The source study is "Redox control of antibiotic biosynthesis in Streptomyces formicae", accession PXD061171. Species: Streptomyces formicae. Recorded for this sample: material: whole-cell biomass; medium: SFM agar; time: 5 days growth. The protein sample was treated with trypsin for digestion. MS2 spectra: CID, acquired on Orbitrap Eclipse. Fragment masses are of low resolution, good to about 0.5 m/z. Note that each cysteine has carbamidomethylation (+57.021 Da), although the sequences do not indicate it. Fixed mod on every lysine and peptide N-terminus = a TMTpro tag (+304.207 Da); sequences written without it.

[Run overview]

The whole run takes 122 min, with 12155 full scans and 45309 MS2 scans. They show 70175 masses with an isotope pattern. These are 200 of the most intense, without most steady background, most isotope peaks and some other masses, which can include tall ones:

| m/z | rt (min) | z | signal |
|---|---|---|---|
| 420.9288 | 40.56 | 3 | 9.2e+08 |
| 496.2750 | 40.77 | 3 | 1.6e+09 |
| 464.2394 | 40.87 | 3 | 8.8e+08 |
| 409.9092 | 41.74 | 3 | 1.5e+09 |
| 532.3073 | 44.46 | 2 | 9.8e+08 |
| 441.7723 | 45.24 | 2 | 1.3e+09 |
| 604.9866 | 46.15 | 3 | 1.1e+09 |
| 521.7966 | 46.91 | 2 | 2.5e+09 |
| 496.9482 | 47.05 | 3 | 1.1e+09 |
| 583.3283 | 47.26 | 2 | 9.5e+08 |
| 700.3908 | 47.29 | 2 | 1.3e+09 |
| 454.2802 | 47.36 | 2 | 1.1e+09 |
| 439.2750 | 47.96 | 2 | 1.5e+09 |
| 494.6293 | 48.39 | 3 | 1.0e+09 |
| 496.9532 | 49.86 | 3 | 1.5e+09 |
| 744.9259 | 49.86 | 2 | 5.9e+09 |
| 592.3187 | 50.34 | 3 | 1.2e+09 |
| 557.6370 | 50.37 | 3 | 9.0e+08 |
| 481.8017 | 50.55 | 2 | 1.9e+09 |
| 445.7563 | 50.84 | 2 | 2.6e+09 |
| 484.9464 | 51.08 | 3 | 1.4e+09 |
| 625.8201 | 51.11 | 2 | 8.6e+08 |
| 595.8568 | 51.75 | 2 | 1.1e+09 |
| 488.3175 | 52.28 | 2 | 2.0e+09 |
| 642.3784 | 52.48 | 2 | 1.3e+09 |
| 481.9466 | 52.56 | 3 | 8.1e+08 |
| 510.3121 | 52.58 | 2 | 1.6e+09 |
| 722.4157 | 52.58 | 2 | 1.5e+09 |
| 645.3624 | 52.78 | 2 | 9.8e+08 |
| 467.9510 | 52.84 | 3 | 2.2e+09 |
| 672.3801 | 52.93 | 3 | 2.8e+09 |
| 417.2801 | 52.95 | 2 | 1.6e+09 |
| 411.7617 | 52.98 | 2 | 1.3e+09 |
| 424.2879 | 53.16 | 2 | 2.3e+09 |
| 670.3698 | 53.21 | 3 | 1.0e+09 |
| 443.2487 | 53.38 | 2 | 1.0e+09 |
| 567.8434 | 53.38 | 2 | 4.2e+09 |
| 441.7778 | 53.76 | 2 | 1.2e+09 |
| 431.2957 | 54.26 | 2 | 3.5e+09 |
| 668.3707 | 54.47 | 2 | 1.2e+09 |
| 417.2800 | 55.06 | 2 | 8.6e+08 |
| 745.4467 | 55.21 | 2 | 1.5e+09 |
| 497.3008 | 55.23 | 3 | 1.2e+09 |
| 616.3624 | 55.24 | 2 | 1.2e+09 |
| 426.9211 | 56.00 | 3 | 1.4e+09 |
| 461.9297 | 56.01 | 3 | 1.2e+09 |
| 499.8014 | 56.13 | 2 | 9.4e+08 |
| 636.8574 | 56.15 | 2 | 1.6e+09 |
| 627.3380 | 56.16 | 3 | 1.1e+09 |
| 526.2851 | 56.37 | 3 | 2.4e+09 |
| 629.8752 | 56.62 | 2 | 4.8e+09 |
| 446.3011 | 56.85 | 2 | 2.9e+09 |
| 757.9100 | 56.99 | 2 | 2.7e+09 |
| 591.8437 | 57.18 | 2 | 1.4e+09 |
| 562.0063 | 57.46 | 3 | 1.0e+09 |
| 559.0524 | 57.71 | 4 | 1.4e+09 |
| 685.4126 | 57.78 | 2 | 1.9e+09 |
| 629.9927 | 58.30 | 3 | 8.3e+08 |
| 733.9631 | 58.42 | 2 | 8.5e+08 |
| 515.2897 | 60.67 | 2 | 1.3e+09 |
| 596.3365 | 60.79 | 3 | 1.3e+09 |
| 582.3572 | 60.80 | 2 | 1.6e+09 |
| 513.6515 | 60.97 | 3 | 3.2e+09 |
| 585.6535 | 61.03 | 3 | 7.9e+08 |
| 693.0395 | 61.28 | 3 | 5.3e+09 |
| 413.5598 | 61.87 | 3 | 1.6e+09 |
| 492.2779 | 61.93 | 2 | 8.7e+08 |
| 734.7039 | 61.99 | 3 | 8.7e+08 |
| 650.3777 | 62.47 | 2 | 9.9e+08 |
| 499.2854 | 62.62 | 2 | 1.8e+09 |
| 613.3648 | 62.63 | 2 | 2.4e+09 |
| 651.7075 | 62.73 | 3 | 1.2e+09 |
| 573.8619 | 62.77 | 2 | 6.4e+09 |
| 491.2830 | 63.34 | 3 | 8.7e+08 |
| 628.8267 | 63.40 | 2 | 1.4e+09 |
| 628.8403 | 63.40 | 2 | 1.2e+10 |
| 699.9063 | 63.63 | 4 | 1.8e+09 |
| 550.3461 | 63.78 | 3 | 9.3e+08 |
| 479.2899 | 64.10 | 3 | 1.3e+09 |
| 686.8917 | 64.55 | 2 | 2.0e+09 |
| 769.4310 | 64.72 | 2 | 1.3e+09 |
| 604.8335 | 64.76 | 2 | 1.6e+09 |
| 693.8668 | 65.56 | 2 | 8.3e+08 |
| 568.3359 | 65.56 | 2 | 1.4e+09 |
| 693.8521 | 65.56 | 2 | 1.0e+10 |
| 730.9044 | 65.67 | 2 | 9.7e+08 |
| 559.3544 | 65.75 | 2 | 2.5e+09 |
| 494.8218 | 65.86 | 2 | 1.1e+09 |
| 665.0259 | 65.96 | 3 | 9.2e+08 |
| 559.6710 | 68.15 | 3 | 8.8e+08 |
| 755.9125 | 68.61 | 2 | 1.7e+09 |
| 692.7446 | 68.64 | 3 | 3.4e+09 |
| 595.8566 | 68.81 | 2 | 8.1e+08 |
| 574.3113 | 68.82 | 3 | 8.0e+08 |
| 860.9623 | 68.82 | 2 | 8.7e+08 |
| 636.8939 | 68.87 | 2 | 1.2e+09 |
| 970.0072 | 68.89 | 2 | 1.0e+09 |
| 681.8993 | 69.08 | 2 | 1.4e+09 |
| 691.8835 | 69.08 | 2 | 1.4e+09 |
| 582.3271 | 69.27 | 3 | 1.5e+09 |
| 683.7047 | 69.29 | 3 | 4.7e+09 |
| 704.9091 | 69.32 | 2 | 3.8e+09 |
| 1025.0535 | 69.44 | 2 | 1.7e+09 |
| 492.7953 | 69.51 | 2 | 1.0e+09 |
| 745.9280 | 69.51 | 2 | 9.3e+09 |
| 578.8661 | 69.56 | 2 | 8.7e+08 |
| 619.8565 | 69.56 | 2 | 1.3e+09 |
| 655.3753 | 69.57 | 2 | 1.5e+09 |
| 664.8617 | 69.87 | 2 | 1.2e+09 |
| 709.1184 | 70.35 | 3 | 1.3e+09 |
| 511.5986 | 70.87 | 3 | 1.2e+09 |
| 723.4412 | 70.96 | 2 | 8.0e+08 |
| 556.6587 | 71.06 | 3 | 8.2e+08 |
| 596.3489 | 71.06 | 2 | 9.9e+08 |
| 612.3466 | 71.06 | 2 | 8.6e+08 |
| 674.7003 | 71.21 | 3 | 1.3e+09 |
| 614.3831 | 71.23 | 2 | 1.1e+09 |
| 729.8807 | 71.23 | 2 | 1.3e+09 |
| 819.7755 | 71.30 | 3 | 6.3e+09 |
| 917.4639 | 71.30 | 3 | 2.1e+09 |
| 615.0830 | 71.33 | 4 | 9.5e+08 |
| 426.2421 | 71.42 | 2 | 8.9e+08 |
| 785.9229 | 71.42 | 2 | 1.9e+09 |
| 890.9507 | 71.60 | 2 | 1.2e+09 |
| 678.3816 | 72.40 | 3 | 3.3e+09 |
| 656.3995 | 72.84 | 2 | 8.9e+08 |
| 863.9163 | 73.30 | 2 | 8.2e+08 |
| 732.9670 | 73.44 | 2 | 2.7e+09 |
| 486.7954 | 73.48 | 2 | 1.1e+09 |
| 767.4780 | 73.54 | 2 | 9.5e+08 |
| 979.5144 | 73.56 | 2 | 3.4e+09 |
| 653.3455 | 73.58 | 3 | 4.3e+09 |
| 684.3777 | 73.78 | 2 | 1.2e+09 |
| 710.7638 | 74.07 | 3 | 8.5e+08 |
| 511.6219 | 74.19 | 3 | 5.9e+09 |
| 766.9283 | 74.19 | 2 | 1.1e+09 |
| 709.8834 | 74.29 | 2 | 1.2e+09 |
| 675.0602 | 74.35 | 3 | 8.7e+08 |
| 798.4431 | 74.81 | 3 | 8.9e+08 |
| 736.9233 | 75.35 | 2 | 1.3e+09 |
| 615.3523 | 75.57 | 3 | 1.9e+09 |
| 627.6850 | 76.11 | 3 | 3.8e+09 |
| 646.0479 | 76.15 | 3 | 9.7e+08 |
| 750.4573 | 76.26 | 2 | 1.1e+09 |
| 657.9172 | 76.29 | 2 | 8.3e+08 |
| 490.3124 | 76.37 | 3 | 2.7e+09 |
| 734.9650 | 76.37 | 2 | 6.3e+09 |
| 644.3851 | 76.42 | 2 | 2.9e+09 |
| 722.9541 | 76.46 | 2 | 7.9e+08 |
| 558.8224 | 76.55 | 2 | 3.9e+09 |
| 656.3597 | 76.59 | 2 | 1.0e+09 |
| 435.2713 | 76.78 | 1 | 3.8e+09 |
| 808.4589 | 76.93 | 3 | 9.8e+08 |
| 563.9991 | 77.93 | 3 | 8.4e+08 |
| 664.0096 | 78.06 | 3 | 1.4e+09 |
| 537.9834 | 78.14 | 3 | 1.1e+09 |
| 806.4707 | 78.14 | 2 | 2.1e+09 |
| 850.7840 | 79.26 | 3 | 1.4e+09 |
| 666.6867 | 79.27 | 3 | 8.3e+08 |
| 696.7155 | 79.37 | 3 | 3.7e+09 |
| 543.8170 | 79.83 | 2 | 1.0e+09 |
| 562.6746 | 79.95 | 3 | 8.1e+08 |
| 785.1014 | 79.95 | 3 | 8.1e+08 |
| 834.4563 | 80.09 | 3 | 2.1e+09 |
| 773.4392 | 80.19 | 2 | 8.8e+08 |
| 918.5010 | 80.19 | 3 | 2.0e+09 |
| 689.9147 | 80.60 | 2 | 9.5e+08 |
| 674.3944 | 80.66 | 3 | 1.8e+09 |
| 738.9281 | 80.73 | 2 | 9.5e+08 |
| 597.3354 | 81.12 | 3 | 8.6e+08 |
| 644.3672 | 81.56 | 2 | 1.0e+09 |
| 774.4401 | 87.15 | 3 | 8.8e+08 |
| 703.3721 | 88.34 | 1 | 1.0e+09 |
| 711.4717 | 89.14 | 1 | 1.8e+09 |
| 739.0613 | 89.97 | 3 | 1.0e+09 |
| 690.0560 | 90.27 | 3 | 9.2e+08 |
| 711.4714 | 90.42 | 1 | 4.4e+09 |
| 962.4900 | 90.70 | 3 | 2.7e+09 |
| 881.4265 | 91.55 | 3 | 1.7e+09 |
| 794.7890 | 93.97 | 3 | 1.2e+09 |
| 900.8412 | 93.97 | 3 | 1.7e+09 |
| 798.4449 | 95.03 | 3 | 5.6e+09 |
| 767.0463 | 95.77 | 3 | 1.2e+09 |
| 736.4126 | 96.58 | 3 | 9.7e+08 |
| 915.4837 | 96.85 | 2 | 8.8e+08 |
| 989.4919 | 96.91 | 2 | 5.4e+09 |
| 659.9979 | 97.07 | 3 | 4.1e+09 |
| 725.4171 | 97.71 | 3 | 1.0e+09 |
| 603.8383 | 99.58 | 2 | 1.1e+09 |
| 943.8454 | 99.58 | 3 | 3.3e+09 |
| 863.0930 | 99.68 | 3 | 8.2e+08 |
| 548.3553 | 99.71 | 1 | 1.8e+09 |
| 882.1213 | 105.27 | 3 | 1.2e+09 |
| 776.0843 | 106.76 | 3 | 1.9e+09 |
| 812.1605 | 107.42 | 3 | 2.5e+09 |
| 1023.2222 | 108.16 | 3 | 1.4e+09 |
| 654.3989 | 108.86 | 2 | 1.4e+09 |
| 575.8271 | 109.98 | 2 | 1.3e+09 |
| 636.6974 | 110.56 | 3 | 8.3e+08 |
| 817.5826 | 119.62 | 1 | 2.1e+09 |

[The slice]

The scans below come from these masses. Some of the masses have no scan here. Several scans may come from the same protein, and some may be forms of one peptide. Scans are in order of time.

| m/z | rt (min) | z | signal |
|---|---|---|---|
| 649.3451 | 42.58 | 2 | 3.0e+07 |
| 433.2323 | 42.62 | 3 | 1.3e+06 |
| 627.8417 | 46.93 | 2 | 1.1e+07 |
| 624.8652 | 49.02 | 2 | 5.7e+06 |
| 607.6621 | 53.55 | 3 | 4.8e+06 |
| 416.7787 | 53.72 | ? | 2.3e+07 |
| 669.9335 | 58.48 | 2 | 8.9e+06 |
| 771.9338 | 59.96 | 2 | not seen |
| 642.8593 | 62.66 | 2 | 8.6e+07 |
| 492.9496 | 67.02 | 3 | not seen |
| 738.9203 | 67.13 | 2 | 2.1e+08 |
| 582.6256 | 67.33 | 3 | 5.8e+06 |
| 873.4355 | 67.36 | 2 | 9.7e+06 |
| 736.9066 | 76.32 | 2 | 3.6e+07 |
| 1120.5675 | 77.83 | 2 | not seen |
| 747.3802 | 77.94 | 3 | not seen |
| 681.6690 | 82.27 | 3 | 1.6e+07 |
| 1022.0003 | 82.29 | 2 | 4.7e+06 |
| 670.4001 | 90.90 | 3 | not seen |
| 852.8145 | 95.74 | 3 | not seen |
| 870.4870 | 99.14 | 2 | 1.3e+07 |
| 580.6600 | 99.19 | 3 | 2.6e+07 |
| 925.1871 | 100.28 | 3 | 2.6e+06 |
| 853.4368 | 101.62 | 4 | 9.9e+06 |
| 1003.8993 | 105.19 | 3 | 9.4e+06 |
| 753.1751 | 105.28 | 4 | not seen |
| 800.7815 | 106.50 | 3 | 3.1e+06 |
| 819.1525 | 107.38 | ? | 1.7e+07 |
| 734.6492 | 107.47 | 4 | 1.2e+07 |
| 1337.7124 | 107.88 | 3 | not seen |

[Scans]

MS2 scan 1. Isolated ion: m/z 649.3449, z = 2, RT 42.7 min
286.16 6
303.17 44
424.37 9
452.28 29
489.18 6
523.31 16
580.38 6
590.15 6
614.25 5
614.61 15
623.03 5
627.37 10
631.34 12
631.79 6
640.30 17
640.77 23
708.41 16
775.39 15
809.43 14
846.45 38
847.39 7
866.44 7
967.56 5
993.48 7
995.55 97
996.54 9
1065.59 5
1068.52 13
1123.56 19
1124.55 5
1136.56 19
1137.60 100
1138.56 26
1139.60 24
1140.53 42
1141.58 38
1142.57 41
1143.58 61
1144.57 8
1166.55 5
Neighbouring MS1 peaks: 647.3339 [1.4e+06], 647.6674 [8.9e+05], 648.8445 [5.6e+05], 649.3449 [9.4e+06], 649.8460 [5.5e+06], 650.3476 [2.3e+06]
Top hit: FAGQTGEQR
Match probability: 0.99
Other candidates: none
Fragment assignments:
| m/z | ion |
|---|---|
| 286.16 | y2-NH3 |
| 303.17 | y2 |
| 424.37 | a1 |
| 452.28 | b1 |
| 489.18 | y4 |
| 523.31 | b2 |
| 580.38 | b3 |
| 590.15 | y5 |
| 640.30 | parent-H2O++ |
| 708.41 | b4 |
| 775.39 | y7 |
| 809.43 | b5 |
| 846.45 | y8 |
| 847.39 | y8 isotope |
| 866.44 | b6 |
| 967.56 | a7 |
| 995.55 | b7 |
| 996.54 | b7 isotope |
| 1123.56 | b8 |
| 1124.55 | b8 isotope |

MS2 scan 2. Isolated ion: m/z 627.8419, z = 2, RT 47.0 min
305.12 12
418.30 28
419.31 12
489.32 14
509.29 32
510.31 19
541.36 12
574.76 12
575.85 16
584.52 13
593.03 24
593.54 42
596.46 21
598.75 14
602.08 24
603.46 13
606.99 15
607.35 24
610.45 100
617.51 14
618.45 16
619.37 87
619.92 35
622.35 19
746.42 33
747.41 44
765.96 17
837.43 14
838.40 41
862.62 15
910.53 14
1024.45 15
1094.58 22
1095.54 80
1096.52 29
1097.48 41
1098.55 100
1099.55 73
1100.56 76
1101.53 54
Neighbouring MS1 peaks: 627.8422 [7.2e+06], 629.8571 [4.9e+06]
Top hit: LAQEYNGR
Match probability: 0.98
Other candidates: none
Fragment assignments:
| m/z | ion |
|---|---|
| 418.30 | b1 |
| 489.32 | b2 |
| 509.29 | y4 |
| 617.51 | b3 |
| 746.42 | b4 |
| 837.43 | y7 |

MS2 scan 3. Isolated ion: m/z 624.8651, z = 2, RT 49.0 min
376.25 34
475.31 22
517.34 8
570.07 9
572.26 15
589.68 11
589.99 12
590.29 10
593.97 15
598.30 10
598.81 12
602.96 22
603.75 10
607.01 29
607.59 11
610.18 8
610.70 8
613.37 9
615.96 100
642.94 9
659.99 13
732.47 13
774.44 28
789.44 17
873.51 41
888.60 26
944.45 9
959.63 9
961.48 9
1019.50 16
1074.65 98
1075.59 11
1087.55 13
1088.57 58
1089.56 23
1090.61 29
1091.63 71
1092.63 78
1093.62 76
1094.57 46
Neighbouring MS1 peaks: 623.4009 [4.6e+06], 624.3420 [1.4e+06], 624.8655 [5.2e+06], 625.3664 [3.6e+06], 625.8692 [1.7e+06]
Top hit: AVGTVGVADR
Match probability: 0.99
Other candidates: none
Fragment assignments:
| m/z | ion |
|---|---|
| 376.25 | b1 |
| 475.31 | b2 |
| 517.34 | y5 |
| 598.30 | y6-H2O |
| 615.96 | parent-H2O++ |
| 732.47 | b5 |
| 774.44 | y8 |
| 789.44 | b6 |
| 873.51 | y9 |
| 888.60 | b7 |
| 959.63 | b8 |
| 1074.65 | b9 |
| 1075.59 | b9 isotope |

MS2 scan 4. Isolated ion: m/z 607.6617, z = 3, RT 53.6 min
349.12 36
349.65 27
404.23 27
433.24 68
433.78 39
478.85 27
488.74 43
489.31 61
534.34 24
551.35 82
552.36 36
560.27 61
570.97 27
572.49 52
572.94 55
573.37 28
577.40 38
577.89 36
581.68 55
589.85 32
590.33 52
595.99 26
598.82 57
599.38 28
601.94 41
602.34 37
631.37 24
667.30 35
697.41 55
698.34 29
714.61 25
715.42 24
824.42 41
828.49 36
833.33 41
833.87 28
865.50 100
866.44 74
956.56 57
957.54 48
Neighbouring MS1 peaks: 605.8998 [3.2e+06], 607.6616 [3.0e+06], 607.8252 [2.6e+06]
Top hit: VFYNQPAHASGAVR
Match probability: 0.99
Other candidates: none
Fragment assignments:
| m/z | ion |
|---|---|
| 349.12 | y7++ |
| 404.23 | b1 |
| 433.24 | y9++ |
| 478.85 | b5++ |
| 489.31 | y5 |
| 534.34 | b2-NH3 |
| 551.35 | b2 |
| 552.36 | b2 isotope |
| 560.27 | y6 |
| 601.94 | parent-H2O+++ |
| 631.37 | b8++ |
| 667.30 | b9++ |
| 697.41 | y7 |
| 698.34 | y7 isotope |
| 824.42 | b13++ |
| 828.49 | b4 |
| 865.50 | y9 |
| 956.56 | b5 |

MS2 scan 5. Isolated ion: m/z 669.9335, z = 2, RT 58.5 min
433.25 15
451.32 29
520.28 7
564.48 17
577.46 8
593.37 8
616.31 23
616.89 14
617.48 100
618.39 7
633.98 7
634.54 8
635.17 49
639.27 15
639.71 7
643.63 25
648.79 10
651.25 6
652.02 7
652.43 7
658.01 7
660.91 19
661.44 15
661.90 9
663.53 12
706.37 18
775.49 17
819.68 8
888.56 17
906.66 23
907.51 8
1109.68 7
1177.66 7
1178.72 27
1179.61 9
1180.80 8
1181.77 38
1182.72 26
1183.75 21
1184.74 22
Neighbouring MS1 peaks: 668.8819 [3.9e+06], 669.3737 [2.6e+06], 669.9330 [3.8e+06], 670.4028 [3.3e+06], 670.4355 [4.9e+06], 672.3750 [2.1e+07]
Top hit: QSGVVLK
Match probability: 0.99
Other candidates: none
Fragment assignments:
| m/z | ion |
|---|---|
| 433.25 | b1 |
| 451.32 | y1 |
| 520.28 | b2 |
| 564.48 | y2 |
| 577.46 | b3 |
| 660.91 | parent-H2O++ |
| 663.53 | y3 |
| 775.49 | b5 |
| 819.68 | y5 |
| 888.56 | b6 |
| 906.66 | y6 |
| 907.51 | y6 isotope |

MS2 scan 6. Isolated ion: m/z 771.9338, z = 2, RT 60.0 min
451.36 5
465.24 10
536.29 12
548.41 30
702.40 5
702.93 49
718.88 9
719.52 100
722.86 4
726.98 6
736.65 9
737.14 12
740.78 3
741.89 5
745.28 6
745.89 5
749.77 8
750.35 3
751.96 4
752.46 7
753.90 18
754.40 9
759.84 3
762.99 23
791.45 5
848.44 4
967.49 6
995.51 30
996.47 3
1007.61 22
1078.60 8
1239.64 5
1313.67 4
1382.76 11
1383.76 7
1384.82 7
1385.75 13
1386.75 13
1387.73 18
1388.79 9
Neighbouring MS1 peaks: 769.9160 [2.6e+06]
Top hit: CAPSAGFPK
Match probability: 0.99
Other candidates: none
Fragment assignments:
| m/z | ion |
|---|---|
| 451.36 | y1 |
| 465.24 | b1 |
| 536.29 | b2 |
| 548.41 | y2 |
| 702.40 | b4-H2O |
| 752.46 | y4 |
| 762.99 | parent-H2O++ |
| 791.45 | b5 |
| 848.44 | b6 |
| 967.49 | a7 |
| 995.51 | b7 |
| 996.47 | b7 isotope |
| 1007.61 | y7 |
| 1078.60 | y8 |

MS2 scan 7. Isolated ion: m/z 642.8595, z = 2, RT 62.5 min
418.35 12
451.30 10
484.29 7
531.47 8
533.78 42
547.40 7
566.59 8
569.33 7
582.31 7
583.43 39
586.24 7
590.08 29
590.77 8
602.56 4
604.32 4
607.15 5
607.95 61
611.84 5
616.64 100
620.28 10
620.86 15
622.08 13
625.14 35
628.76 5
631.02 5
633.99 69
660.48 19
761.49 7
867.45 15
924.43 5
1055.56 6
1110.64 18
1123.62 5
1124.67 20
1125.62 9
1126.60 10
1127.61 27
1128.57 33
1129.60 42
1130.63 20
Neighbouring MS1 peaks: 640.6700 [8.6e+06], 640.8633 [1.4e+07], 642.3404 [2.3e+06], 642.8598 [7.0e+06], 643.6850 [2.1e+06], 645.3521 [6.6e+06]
Top hit: LIETYGER
Match probability: 0.99
Other candidates: none
Fragment assignments:
| m/z | ion |
|---|---|
| 418.35 | b1 |
| 531.47 | b2 |
| 625.14 | y5 |
| 633.99 | parent-H2O++ |
| 660.48 | b3 |
| 761.49 | b4 |
| 867.45 | y7 |
| 924.43 | b5 |
| 1110.64 | b7 |

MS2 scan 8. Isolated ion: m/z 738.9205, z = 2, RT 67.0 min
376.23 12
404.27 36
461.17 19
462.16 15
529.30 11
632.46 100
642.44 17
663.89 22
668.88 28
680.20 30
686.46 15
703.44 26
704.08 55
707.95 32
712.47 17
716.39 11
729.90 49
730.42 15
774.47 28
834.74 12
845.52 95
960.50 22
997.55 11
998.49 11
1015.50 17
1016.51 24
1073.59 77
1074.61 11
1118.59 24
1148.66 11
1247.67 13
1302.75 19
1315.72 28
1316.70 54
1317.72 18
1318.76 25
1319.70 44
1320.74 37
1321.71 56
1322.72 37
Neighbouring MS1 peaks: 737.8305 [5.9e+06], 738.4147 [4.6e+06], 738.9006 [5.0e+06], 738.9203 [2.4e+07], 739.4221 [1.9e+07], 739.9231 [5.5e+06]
Top hit: VLDAASGAELAR
Match probability: 0.99
Other candidates: none
Fragment assignments:
| m/z | ion |
|---|---|
| 376.23 | a1 |
| 404.27 | b1 |
| 632.46 | b3 |
| 686.46 | b4-NH3 or y7-NH3 |
| 703.44 | y7 or b4 |
| 729.90 | parent-H2O++ |
| 774.47 | y8 or b5 |
| 845.52 | y9 |
| 960.50 | y10 |
| 1073.59 | y11 |
| 1074.61 | y11 isotope |
| 1118.59 | b9 |
| 1302.75 | b11 |

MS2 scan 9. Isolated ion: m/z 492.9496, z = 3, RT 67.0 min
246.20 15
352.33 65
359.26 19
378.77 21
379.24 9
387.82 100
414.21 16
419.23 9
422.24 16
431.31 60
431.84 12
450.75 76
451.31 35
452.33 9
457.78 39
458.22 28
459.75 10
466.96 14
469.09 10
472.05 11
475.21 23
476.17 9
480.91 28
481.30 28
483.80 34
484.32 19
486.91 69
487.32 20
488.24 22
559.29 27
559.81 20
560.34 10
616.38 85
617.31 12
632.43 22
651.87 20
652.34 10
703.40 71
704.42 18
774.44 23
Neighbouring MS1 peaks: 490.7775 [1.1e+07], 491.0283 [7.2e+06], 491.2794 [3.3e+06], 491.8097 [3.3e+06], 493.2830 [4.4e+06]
Top hit: VLDAASGAELAR
Match probability: 0.99
Other candidates: none
Fragment assignments:
| m/z | ion |
|---|---|
| 246.20 | y2 |
| 352.33 | y7++ |
| 359.26 | y3 |
| 387.82 | y8++ |
| 422.24 | b6-H2O++ |
| 431.31 | b6++ |
| 450.75 | b7-H2O++ |
| 459.75 | b7++ |
| 480.91 | y10++ |
| 487.32 | parent-H2O+++ |
| 488.24 | y4 |
| 559.29 | y5 |
| 559.81 | b9++ |
| 616.38 | y6 or b10++ |
| 632.43 | b3 |
| 651.87 | b11++ |
| 703.40 | y7 |
| 704.42 | y7 isotope |
| 774.44 | y8 or b5 |

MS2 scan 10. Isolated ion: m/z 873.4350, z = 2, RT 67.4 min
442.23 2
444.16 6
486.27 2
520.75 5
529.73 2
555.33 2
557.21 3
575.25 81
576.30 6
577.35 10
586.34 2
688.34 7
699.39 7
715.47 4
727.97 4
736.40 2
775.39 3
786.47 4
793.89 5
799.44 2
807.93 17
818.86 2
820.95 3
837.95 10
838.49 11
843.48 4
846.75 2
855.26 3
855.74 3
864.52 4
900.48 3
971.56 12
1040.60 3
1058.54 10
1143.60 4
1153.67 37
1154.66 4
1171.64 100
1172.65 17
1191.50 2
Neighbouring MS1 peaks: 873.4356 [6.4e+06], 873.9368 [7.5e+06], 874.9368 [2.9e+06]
Top hit: HLCAGGASLPEGCL
Match probability: 0.99
Other candidates: none
Fragment assignments:
| m/z | ion |
|---|---|
| 442.23 | b1 |
| 555.33 | b2 |
| 557.21 | y5-H2O |
| 575.25 | y5 |
| 576.30 | y5 isotope |
| 577.35 | b9-H2O++ |
| 688.34 | y6 |
| 715.47 | b3 |
| 775.39 | y7 |
| 786.47 | b4 |
| 807.93 | b13++ |
| 843.48 | b5 |
| 864.52 | parent-H2O++ |
| 900.48 | b6 |
| 971.56 | b7 |
| 1040.60 | b8-H2O |
| 1058.54 | b8 |
| 1143.60 | a9 |
| 1153.67 | b9-H2O |
| 1154.66 | b9-H2O isotope |
| 1171.64 | b9 |
| 1172.65 | b9 isotope |
| 1191.50 | y12 |

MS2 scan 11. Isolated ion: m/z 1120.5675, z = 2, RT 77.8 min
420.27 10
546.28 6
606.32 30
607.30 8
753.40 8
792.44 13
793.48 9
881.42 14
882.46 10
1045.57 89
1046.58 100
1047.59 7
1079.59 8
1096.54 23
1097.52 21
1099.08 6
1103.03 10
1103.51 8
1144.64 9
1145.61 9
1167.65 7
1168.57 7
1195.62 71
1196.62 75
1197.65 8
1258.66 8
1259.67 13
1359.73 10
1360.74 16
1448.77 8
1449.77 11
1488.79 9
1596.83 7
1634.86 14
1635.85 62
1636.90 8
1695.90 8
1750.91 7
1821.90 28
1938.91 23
Top hit: DADFQTNVPGVFVAGDAGR
Match probability: 0.99
Other candidates: none
Fragment assignments:
| m/z | ion |
|---|---|
| 420.27 | b1 |
| 546.28 | y6 |
| 606.32 | b3 |
| 607.30 | b3 isotope |
| 753.40 | b4 |
| 792.44 | y8 |
| 881.42 | b5 |
| 882.46 | b5 isotope |
| 1045.57 | y11 |
| 1079.59 | b7-NH3 |
| 1096.54 | b7 |
| 1144.64 | y12 |
| 1167.65 | a8 |
| 1195.62 | b8 |
| 1258.66 | y13 |
| 1359.73 | y14 |
| 1448.77 | b11 |
| 1634.86 | y16 |

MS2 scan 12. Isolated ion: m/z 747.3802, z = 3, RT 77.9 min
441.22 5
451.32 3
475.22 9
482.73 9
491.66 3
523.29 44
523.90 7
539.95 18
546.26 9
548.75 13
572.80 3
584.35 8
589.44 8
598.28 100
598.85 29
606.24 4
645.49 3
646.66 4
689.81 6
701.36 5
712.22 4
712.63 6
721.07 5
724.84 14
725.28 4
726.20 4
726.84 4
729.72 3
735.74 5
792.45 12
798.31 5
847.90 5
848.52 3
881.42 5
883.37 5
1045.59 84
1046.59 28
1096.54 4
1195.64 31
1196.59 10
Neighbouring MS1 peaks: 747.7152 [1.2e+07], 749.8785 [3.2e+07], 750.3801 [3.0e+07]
Same neutral mass as scan 11, in a different charge state and at about the same time. The peaks in common include that scan's b3, b5, b7, b8, y6, y8 and y11.
Top hit: DADFQTNVPGVFVAGDAGR
Match probability: 0.99
Other candidates: none
Fragment assignments:
| m/z | ion |
|---|---|
| 475.22 | y5 |
| 523.29 | y11++ |
| 546.26 | y6 |
| 548.75 | b7++ |
| 572.80 | y12++ |
| 598.28 | b8++ |
| 606.24 | b3 |
| 645.49 | y7 |
| 724.84 | b11++ |
| 792.45 | y8 |
| 847.90 | b13++ |
| 881.42 | b5 |
| 1045.59 | y11 |
| 1046.59 | y11 isotope |
| 1096.54 | b7 |
| 1195.64 | b8 |
| 1196.59 | b8 isotope |

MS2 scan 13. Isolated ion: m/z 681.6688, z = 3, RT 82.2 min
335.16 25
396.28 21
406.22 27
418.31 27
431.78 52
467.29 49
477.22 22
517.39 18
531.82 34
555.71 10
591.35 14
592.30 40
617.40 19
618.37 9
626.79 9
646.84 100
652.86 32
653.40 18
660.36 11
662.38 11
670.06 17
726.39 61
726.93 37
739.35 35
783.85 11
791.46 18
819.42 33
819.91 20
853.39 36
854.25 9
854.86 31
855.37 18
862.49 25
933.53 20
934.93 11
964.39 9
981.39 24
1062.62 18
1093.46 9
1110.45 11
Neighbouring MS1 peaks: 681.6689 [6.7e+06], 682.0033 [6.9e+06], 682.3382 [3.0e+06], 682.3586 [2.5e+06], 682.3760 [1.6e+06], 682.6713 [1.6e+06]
Top hit: LPFEAAEQNFDAACR
Match probability: 0.99
Other candidates: none
Fragment assignments:
| m/z | ion |
|---|---|
| 335.16 | y2 |
| 396.28 | b4++ |
| 406.22 | y3 |
| 418.31 | b1 |
| 431.78 | b5++ |
| 467.29 | b6++ |
| 477.22 | y4 |
| 531.82 | b7++ |
| 555.71 | y9++ |
| 591.35 | y10++ |
| 592.30 | y5 |
| 626.79 | y11++ |
| 652.86 | b9++ |
| 662.38 | b3 |
| 726.39 | b10++ |
| 739.35 | y6 |
| 783.85 | b11++ |
| 791.46 | b4 |
| 819.42 | b12++ |
| 853.39 | y7 |
| 854.25 | y7 isotope |
| 854.86 | b13++ |
| 862.49 | b5 |
| 933.53 | b6 |
| 934.93 | b14++ |
| 964.39 | y8-NH3 |
| 981.39 | y8 |
| 1062.62 | b7 |
| 1093.46 | y9-NH3 |
| 1110.45 | y9 |

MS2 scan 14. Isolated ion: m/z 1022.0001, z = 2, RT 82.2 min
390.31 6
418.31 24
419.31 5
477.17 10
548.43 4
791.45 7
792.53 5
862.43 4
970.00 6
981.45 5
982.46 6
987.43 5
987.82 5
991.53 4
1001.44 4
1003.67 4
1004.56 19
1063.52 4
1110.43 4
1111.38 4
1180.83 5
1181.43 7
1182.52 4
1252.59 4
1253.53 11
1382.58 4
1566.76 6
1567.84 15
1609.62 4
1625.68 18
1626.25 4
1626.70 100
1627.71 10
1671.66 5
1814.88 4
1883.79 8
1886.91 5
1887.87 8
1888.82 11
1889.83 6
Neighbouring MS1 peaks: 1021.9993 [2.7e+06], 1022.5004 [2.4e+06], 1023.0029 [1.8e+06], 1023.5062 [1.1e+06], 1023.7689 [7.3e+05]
Same neutral mass as scan 13, in a different charge state and at about the same time. Recurring here: that scan's b1, b4, b5, y4, y8 and y9.
Top hit: LPFEAAEQNFDAACR
Match probability: 0.90
Other candidates: none
Fragment assignments:
| m/z | ion |
|---|---|
| 390.31 | a1 |
| 418.31 | b1 |
| 419.31 | b1 isotope |
| 477.17 | y4 |
| 791.45 | b4 |
| 862.43 | b5 |
| 981.45 | y8 |
| 1110.43 | y9 |
| 1181.43 | y10 |
| 1182.52 | y10 isotope |
| 1252.59 | y11 |
| 1566.76 | b11 |
| 1625.68 | y14 |

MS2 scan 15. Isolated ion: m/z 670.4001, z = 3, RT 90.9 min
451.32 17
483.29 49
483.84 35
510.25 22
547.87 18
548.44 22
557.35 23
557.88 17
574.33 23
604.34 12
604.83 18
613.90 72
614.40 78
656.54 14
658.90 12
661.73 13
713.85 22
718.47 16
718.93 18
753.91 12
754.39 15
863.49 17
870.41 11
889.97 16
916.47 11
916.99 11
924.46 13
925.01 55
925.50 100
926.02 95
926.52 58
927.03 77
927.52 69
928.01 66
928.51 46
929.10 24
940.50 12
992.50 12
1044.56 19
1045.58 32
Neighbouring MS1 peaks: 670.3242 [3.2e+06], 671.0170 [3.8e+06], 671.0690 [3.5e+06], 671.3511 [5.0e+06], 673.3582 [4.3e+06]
Top hit: KIDEIVEAIGSAR
Match probability: 0.90
Other candidates: none
Fragment assignments:
| m/z | ion |
|---|---|
| 483.29 | b3++ |
| 547.87 | b4++ |
| 574.33 | y6 |
| 604.34 | b5++ |
| 718.93 | b7++ |
| 754.39 | b8++ |
| 1044.56 | y10 |

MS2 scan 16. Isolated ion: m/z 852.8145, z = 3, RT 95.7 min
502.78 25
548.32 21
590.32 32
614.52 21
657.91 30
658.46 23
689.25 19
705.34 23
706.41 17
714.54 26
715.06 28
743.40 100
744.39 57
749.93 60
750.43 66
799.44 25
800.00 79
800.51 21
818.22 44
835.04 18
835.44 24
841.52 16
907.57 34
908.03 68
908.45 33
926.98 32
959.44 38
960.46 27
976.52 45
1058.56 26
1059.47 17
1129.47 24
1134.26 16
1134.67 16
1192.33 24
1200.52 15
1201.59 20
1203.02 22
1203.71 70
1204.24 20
Top hit: RLLGLEGALSLAVTDPIQDDR
Match probability: 0.90
Other candidates: none
Fragment assignments:
| m/z | ion |
|---|---|
| 614.52 | b9++ |
| 657.91 | b10++ |
| 714.54 | b11++ |
| 743.40 | y6 |
| 744.39 | y6 isotope |
| 750.43 | b12++ |
| 800.00 | b13++ |
| 908.03 | b15++ |
| 959.44 | y8 |
| 960.46 | y8 isotope |
| 1058.56 | y9 |
| 1059.47 | y9 isotope |
| 1129.47 | y10 |
| 1134.26 | b19++ |

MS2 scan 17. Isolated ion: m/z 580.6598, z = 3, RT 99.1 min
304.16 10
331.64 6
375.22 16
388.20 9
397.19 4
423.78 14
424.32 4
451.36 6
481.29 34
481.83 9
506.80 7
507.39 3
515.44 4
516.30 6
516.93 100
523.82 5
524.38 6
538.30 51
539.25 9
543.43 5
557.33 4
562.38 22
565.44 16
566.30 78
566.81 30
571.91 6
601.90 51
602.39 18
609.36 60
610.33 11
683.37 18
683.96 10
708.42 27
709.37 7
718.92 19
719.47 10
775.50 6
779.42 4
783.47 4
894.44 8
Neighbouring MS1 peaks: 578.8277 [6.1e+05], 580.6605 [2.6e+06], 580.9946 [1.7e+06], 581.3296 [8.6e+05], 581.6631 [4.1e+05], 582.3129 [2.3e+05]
Top hit: LFPLADAVAYAER
Match probability: 0.99
Other candidates: none
Fragment assignments:
| m/z | ion |
|---|---|
| 304.16 | y2 |
| 375.22 | y3 |
| 423.78 | b5++ |
| 481.29 | b6++ |
| 516.93 | b7++ |
| 538.30 | y4 |
| 539.25 | y4 isotope |
| 557.33 | b8-H2O++ |
| 565.44 | b2 |
| 566.30 | b8++ |
| 601.90 | b9++ |
| 609.36 | y5 |
| 610.33 | y5 isotope |
| 683.37 | b10++ |
| 708.42 | y6 |
| 709.37 | y6 isotope |
| 718.92 | b11++ |
| 775.50 | b4 |
| 779.42 | y7 |
| 783.47 | b12++ |
| 894.44 | y8 |

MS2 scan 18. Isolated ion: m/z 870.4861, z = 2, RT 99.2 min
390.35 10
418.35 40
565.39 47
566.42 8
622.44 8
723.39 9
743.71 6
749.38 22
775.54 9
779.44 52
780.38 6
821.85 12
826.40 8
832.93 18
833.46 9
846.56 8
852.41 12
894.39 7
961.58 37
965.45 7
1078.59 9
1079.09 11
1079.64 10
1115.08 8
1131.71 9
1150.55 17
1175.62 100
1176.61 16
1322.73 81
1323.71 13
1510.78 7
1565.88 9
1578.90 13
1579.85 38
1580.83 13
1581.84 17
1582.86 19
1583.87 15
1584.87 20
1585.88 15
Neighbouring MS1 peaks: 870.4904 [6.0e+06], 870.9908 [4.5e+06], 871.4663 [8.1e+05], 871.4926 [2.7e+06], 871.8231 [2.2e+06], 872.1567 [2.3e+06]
Same neutral mass as scan 17, in a different charge state and at about the same time. Shared peaks include scan 17's b2, b4, y7 and y8.
Top hit: LFPLADAVAYAER
Match probability: 0.99
Other candidates: none
Fragment assignments:
| m/z | ion |
|---|---|
| 390.35 | a1 |
| 418.35 | b1 |
| 565.39 | b2 |
| 566.42 | b2 isotope |
| 775.54 | b4 |
| 779.44 | y7 |
| 780.38 | y7 isotope |
| 846.56 | b5 |
| 894.39 | y8 |
| 961.58 | b6 |
| 965.45 | y9 |
| 1078.59 | y10 |
| 1131.71 | b8 |
| 1175.62 | y11 |
| 1176.61 | y11 isotope |
| 1322.73 | y12 |
| 1323.71 | y12 isotope |
| 1565.88 | b12 |

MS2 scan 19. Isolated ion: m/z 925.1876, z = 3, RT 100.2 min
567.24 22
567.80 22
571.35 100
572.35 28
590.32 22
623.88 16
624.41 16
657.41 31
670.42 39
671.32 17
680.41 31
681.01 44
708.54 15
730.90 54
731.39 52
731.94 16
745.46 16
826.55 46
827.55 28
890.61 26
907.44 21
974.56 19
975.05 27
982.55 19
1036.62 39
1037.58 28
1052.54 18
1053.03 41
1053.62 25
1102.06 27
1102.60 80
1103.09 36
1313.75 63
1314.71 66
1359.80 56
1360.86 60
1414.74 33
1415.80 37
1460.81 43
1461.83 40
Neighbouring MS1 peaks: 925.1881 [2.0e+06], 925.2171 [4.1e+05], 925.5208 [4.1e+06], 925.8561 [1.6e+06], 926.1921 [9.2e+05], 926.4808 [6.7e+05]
Top hit: ATLPAYDPLITPSFGVGVVPEAVR
Match probability: 0.90
Other candidates: none
Fragment assignments:
| m/z | ion |
|---|---|
| 571.35 | y5 |
| 572.35 | y5 isotope |
| 590.32 | b3 |
| 623.88 | b9++ |
| 657.41 | y13++ |
| 670.42 | y6 |
| 671.32 | y6 isotope |
| 826.55 | y8 |
| 827.55 | y8 isotope |
| 974.56 | b16++ |
| 982.55 | y10 |
| 1036.62 | b7 |
| 1037.58 | b7 isotope |
| 1053.03 | b18++ |
| 1102.60 | b19++ |
| 1313.75 | y13 |
| 1359.80 | b10 |
| 1360.86 | b10 isotope |
| 1414.74 | y14 |
| 1460.81 | b11 |
| 1461.83 | b11 isotope |

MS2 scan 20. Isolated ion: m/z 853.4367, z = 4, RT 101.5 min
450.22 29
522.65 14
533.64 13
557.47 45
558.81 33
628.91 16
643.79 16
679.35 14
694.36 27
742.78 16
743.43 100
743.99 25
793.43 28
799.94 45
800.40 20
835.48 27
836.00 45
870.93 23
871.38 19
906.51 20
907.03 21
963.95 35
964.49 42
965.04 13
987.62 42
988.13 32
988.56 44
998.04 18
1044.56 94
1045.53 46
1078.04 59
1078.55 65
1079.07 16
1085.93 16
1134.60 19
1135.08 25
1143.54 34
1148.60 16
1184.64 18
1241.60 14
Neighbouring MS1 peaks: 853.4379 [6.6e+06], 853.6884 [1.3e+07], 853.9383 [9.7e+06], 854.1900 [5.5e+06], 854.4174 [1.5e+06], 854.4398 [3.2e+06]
Top hit: DAADRPADVAAQIAAADLDLVGGHVEDAFGR
Match probability: 0.99
Other candidates: none
Fragment assignments:
| m/z | ion |
|---|---|
| 450.22 | y4 |
| 558.81 | b8++ |
| 628.91 | y12++ |
| 643.79 | b10++ |
| 679.35 | b11++ |
| 694.36 | y6 |
| 793.43 | y7 |
| 799.94 | b13++ |
| 800.40 | y15++ |
| 835.48 | b14++ |
| 836.00 | y16++ |
| 870.93 | b15++ |
| 964.49 | b17++ |
| 987.62 | y9 |
| 988.13 | b27+++ |
| 998.04 | y30+++ |
| 1044.56 | y10 |
| 1045.53 | y10 isotope |
| 1078.55 | b19++ |
| 1135.08 | b20++ |
| 1143.54 | y11 |
| 1241.60 | y25++ or b23++ |

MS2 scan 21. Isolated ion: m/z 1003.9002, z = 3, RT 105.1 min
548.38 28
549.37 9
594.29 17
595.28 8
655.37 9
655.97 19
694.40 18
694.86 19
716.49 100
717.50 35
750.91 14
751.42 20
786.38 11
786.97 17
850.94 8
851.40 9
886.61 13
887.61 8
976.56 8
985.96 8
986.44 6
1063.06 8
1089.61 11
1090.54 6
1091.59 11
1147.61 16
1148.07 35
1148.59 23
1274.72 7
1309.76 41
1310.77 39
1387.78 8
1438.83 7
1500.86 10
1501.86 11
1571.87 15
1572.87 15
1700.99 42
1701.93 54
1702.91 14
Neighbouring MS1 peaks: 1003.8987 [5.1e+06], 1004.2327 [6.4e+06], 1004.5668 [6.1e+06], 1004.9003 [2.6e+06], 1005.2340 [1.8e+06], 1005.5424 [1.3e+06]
Top hit: GTVDEGLLGQLLAEPYYGLPAPK
Match probability: 0.90
Other candidates: none
Fragment assignments:
| m/z | ion |
|---|---|
| 548.38 | y2 |
| 549.37 | y2 isotope |
| 655.37 | y9++ |
| 694.86 | b11++ |
| 716.49 | y4 |
| 717.50 | y4 isotope |
| 751.42 | b12++ |
| 786.38 | b13++ |
| 851.40 | b14++ |
| 886.61 | y6 |
| 887.61 | y6 isotope |
| 976.56 | b7 |
| 1063.06 | b17++ |
| 1089.61 | b8 |
| 1090.54 | b8 isotope |
| 1148.07 | b19++ |
| 1274.72 | b10 |
| 1309.76 | y9 |
| 1310.77 | y9 isotope |
| 1387.78 | b11 |
| 1438.83 | y10 |
| 1500.86 | b12 |
| 1571.87 | b13 |
| 1572.87 | b13 isotope |
| 1700.99 | b14 |
| 1701.93 | b14 isotope |

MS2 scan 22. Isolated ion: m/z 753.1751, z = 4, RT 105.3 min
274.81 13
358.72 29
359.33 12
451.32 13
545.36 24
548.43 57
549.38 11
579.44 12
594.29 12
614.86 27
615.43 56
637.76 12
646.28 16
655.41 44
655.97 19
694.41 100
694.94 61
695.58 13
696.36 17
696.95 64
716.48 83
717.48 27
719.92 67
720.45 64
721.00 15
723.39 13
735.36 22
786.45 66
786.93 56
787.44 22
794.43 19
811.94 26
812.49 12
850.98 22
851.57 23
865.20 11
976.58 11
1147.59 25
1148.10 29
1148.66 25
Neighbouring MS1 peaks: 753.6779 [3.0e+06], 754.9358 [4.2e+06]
Same neutral mass as scan 21, at another charge and at about the same time. Recurring here: scan 21's b7, b11++, b13++, b14++, b19++, y2, y4 and y9++.
Top hit: GTVDEGLLGQLLAEPYYGLPAPK
Match probability: 0.90
Other candidates: none
Fragment assignments:
| m/z | ion |
|---|---|
| 274.81 | y2++ |
| 358.72 | y4++ |
| 451.32 | y1 |
| 545.36 | b8++ or b3-NH3 |
| 548.43 | y2 |
| 549.38 | y2 isotope |
| 655.41 | y9++ |
| 694.41 | b11++ |
| 716.48 | y4 |
| 717.48 | y4 isotope |
| 719.92 | y10++ |
| 786.45 | b13++ |
| 811.94 | y12++ |
| 850.98 | b14++ |
| 976.58 | b7 |
| 1148.10 | b19++ |

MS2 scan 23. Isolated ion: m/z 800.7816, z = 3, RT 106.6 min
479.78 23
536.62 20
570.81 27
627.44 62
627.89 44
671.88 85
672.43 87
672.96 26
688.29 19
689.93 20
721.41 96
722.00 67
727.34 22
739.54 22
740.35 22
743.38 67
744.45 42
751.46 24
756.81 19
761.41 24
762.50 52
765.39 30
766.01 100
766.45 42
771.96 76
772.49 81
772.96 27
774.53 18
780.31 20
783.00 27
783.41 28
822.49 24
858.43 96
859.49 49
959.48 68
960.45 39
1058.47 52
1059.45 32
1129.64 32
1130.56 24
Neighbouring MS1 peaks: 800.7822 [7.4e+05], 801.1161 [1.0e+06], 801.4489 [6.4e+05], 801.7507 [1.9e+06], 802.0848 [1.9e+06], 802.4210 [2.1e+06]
Compared with scan 16, the neutral mass is about 156.10 Da lighter. Shared peaks include that scan's y6, y8, y9 and y10. Shifted by that mass, divided by the ion's charge: that scan's b12++ to 671.88 (b11++ here).
Top hit: LLGLEGALSLAVTDPIQDDR
Match probability: 0.90
Other candidates: none
Fragment assignments:
| m/z | ion |
|---|---|
| 627.44 | b10-H2O++ |
| 671.88 | b11++ |
| 721.41 | b12++ |
| 743.38 | y6 |
| 744.45 | y6 isotope |
| 771.96 | b13++ |
| 858.43 | y7 |
| 859.49 | y7 isotope |
| 959.48 | y8 |
| 960.45 | y8 isotope |
| 1058.47 | y9 |
| 1059.45 | y9 isotope |
| 1129.64 | y10 |
| 1130.56 | y10 isotope |

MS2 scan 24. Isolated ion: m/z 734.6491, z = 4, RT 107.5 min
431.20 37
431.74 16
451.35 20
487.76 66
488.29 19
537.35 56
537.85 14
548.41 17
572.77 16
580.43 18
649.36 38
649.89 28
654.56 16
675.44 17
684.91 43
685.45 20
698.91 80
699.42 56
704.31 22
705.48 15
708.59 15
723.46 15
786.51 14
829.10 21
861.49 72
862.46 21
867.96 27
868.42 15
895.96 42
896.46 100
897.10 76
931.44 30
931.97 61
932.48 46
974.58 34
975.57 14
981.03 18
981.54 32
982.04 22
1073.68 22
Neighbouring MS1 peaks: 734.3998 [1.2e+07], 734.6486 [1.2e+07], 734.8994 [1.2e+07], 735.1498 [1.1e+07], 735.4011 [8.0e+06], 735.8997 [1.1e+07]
Top hit: no confident match

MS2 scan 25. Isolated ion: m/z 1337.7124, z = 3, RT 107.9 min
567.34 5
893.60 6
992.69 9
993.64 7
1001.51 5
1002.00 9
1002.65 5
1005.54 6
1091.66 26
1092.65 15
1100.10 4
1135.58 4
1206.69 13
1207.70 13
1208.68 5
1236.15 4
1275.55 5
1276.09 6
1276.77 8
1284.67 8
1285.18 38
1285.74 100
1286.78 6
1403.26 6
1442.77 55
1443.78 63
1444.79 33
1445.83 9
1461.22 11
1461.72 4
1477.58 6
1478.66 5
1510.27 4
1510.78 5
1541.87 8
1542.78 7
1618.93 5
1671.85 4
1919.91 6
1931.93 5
Top hit: FGLTGLVVDPDAQGQQAPVAAEVPAGPYDALLEAAVR picked at isotope +1
Match probability: 0.30
Other candidates: FGLTGLVVDPDAQ(+0.98)GQQAPVAAEVPAGPYDALLEAAVR (prob. 0.15); FGLTGLVVDPDAQGQ(+0.98)QAPVAAEVPAGPYDALLEAAVR (prob. 0.10); FGLTGLVVDPDAQGQQ(+0.98)APVAAEVPAGPYDALLEAAVR (prob. 0.10); other (prob. 0.35)
The extra dalton could be deamidation or an isotope peak.
Fragment assignments for the first candidate:
| m/z | ion |
|---|---|
| 893.60 | b6 |
| 992.69 | b7 |
| 993.64 | b7 isotope |
| 1002.00 | b17++ |
| 1091.66 | b8 |
| 1092.65 | b8 isotope |
| 1135.58 | b20++ |
| 1206.69 | b9 |
| 1285.18 | b23++ |
| 1285.74 | b10-H2O |
| 1286.78 | b10-H2O isotope |
| 1442.77 | y14 |
| 1541.87 | y15 |
| 1542.78 | y15 isotope |

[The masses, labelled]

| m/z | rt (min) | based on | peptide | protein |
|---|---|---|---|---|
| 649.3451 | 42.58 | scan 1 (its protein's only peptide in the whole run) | FAGQTGEQR | Putative dioxygenase (A0A291Q2L2) (rests on one peptide) |
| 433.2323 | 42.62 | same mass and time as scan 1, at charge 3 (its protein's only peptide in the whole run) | FAGQTGEQR | Putative dioxygenase (A0A291Q2L2) (rests on one peptide) |
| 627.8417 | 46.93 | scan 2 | LAQEYNGR | Thioredoxin domain-containing protein EC-YbbN (A0A291QGI2) |
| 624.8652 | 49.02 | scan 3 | AVGTVGVADR | Triacylglycerol lipase (A0A291QD68) |
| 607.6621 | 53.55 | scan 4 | VFYNQPAHASGAVR | Tellurium resistance protein TerA (A0A291Q2Z3) |
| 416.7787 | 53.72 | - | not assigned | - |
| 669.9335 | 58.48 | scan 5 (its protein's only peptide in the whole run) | QSGVVLK | Sugar ABC transporter ATP-binding protein (A0ABY3WN51) (rests on one peptide) |
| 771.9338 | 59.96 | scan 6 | CAPSAGFPK | Triacylglycerol lipase (A0A291QD68) |
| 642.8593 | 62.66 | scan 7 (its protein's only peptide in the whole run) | LIETYGER | TIM barrel protein (A0ABY3WXL3) (rests on one peptide) |
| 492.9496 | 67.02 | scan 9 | VLDAASGAELAR | Tellurium resistance protein TerA (A0A291Q2Z3) |
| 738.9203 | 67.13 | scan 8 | VLDAASGAELAR | Tellurium resistance protein TerA (A0A291Q2Z3) |
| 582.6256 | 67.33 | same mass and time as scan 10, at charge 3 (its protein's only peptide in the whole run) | HLCAGGASLPEGCL | Exonuclease, putative (A0A291Q663) (rests on one peptide) |
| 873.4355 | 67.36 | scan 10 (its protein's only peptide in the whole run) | HLCAGGASLPEGCL | Exonuclease, putative (A0A291Q663) (rests on one peptide) |
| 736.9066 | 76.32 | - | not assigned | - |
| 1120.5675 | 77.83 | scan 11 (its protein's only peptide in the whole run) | DADFQTNVPGVFVAGDAGR | Glutamate synthase [NADPH] small chain (A0A291Q648) (rests on one peptide) |
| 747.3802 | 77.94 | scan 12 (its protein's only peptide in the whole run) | DADFQTNVPGVFVAGDAGR | Glutamate synthase [NADPH] small chain (A0A291Q648) (rests on one peptide) |
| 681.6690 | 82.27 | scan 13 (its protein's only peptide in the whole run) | LPFEAAEQNFDAACR | Glutamate--cysteine ligase (A0A291Q3E0) (rests on one peptide) |
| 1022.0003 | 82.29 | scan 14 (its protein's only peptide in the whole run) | LPFEAAEQNFDAACR | Glutamate--cysteine ligase (A0A291Q3E0) (rests on one peptide) |
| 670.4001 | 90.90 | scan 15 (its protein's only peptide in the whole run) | KIDEIVEAIGSAR | Cell division initiation protein (A0A291QGS6) (rests on one peptide) |
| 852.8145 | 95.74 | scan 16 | RLLGLEGALSLAVTDPIQDDR | Glutathione S-transferase domain protein (A0A291QMN9) |
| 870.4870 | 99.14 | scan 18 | LFPLADAVAYAER | Putative aminoglycoside acetyltransferase (A0A291Q5T8) |
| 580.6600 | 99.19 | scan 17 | LFPLADAVAYAER | Putative aminoglycoside acetyltransferase (A0A291Q5T8) |
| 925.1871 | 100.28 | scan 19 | ATLPAYDPLITPSFGVGVVPEAVR | Putative aminoglycoside acetyltransferase (A0A291Q5T8) |
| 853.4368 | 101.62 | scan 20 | DAADRPADVAAQIAAADLDLVGGHVEDAFGR | Thioredoxin domain-containing protein EC-YbbN (A0A291QGI2) |
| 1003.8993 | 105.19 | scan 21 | GTVDEGLLGQLLAEPYYGLPAPK | anmK |
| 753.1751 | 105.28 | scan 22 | GTVDEGLLGQLLAEPYYGLPAPK | anmK |
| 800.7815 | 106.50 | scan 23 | LLGLEGALSLAVTDPIQDDR | Glutathione S-transferase domain protein (A0A291QMN9) |
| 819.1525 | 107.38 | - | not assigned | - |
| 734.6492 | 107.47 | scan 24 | not assigned | - |
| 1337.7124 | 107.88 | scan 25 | FGLTGLVVDPDAQGQQAPVAAEVPAGPYDALLEAAVR picked at isotope +1 (only a guess) | Thioredoxin domain-containing protein EC-YbbN (A0A291QGI2), if the peptide is right |

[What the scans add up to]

- Scans 2 and 20: 2 peptides of Thioredoxin domain-containing protein EC-YbbN (KY5_5545, A0A291QGI2). These scans cover residues 94-101 and 250-280 of its 326 residues. Scan 25 may belong here too.
- Scans 3 and 6: 2 peptides of Triacylglycerol lipase (KY5_4623c, A0A291QD68). These scans cover residues 106-124 of its 394 residues.
- Scans 4, 8 and 9: 2 peptides of Tellurium resistance protein TerA (KY5_0837c, A0A291Q2Z3). These scans cover residues 51-64 and 114-125 of its 435 residues.
- Scans 16 and 23: 2 peptides of Glutathione S-transferase domain protein (KY5_7804c, A0A291QMN9). These scans cover residues 64-84 of its 342 residues.
- Scans 17, 18 and 19: 2 peptides of Putative aminoglycoside acetyltransferase (KY5_1848, A0A291Q5T8). These scans cover residues 94-117 and 245-257 of its 263 residues.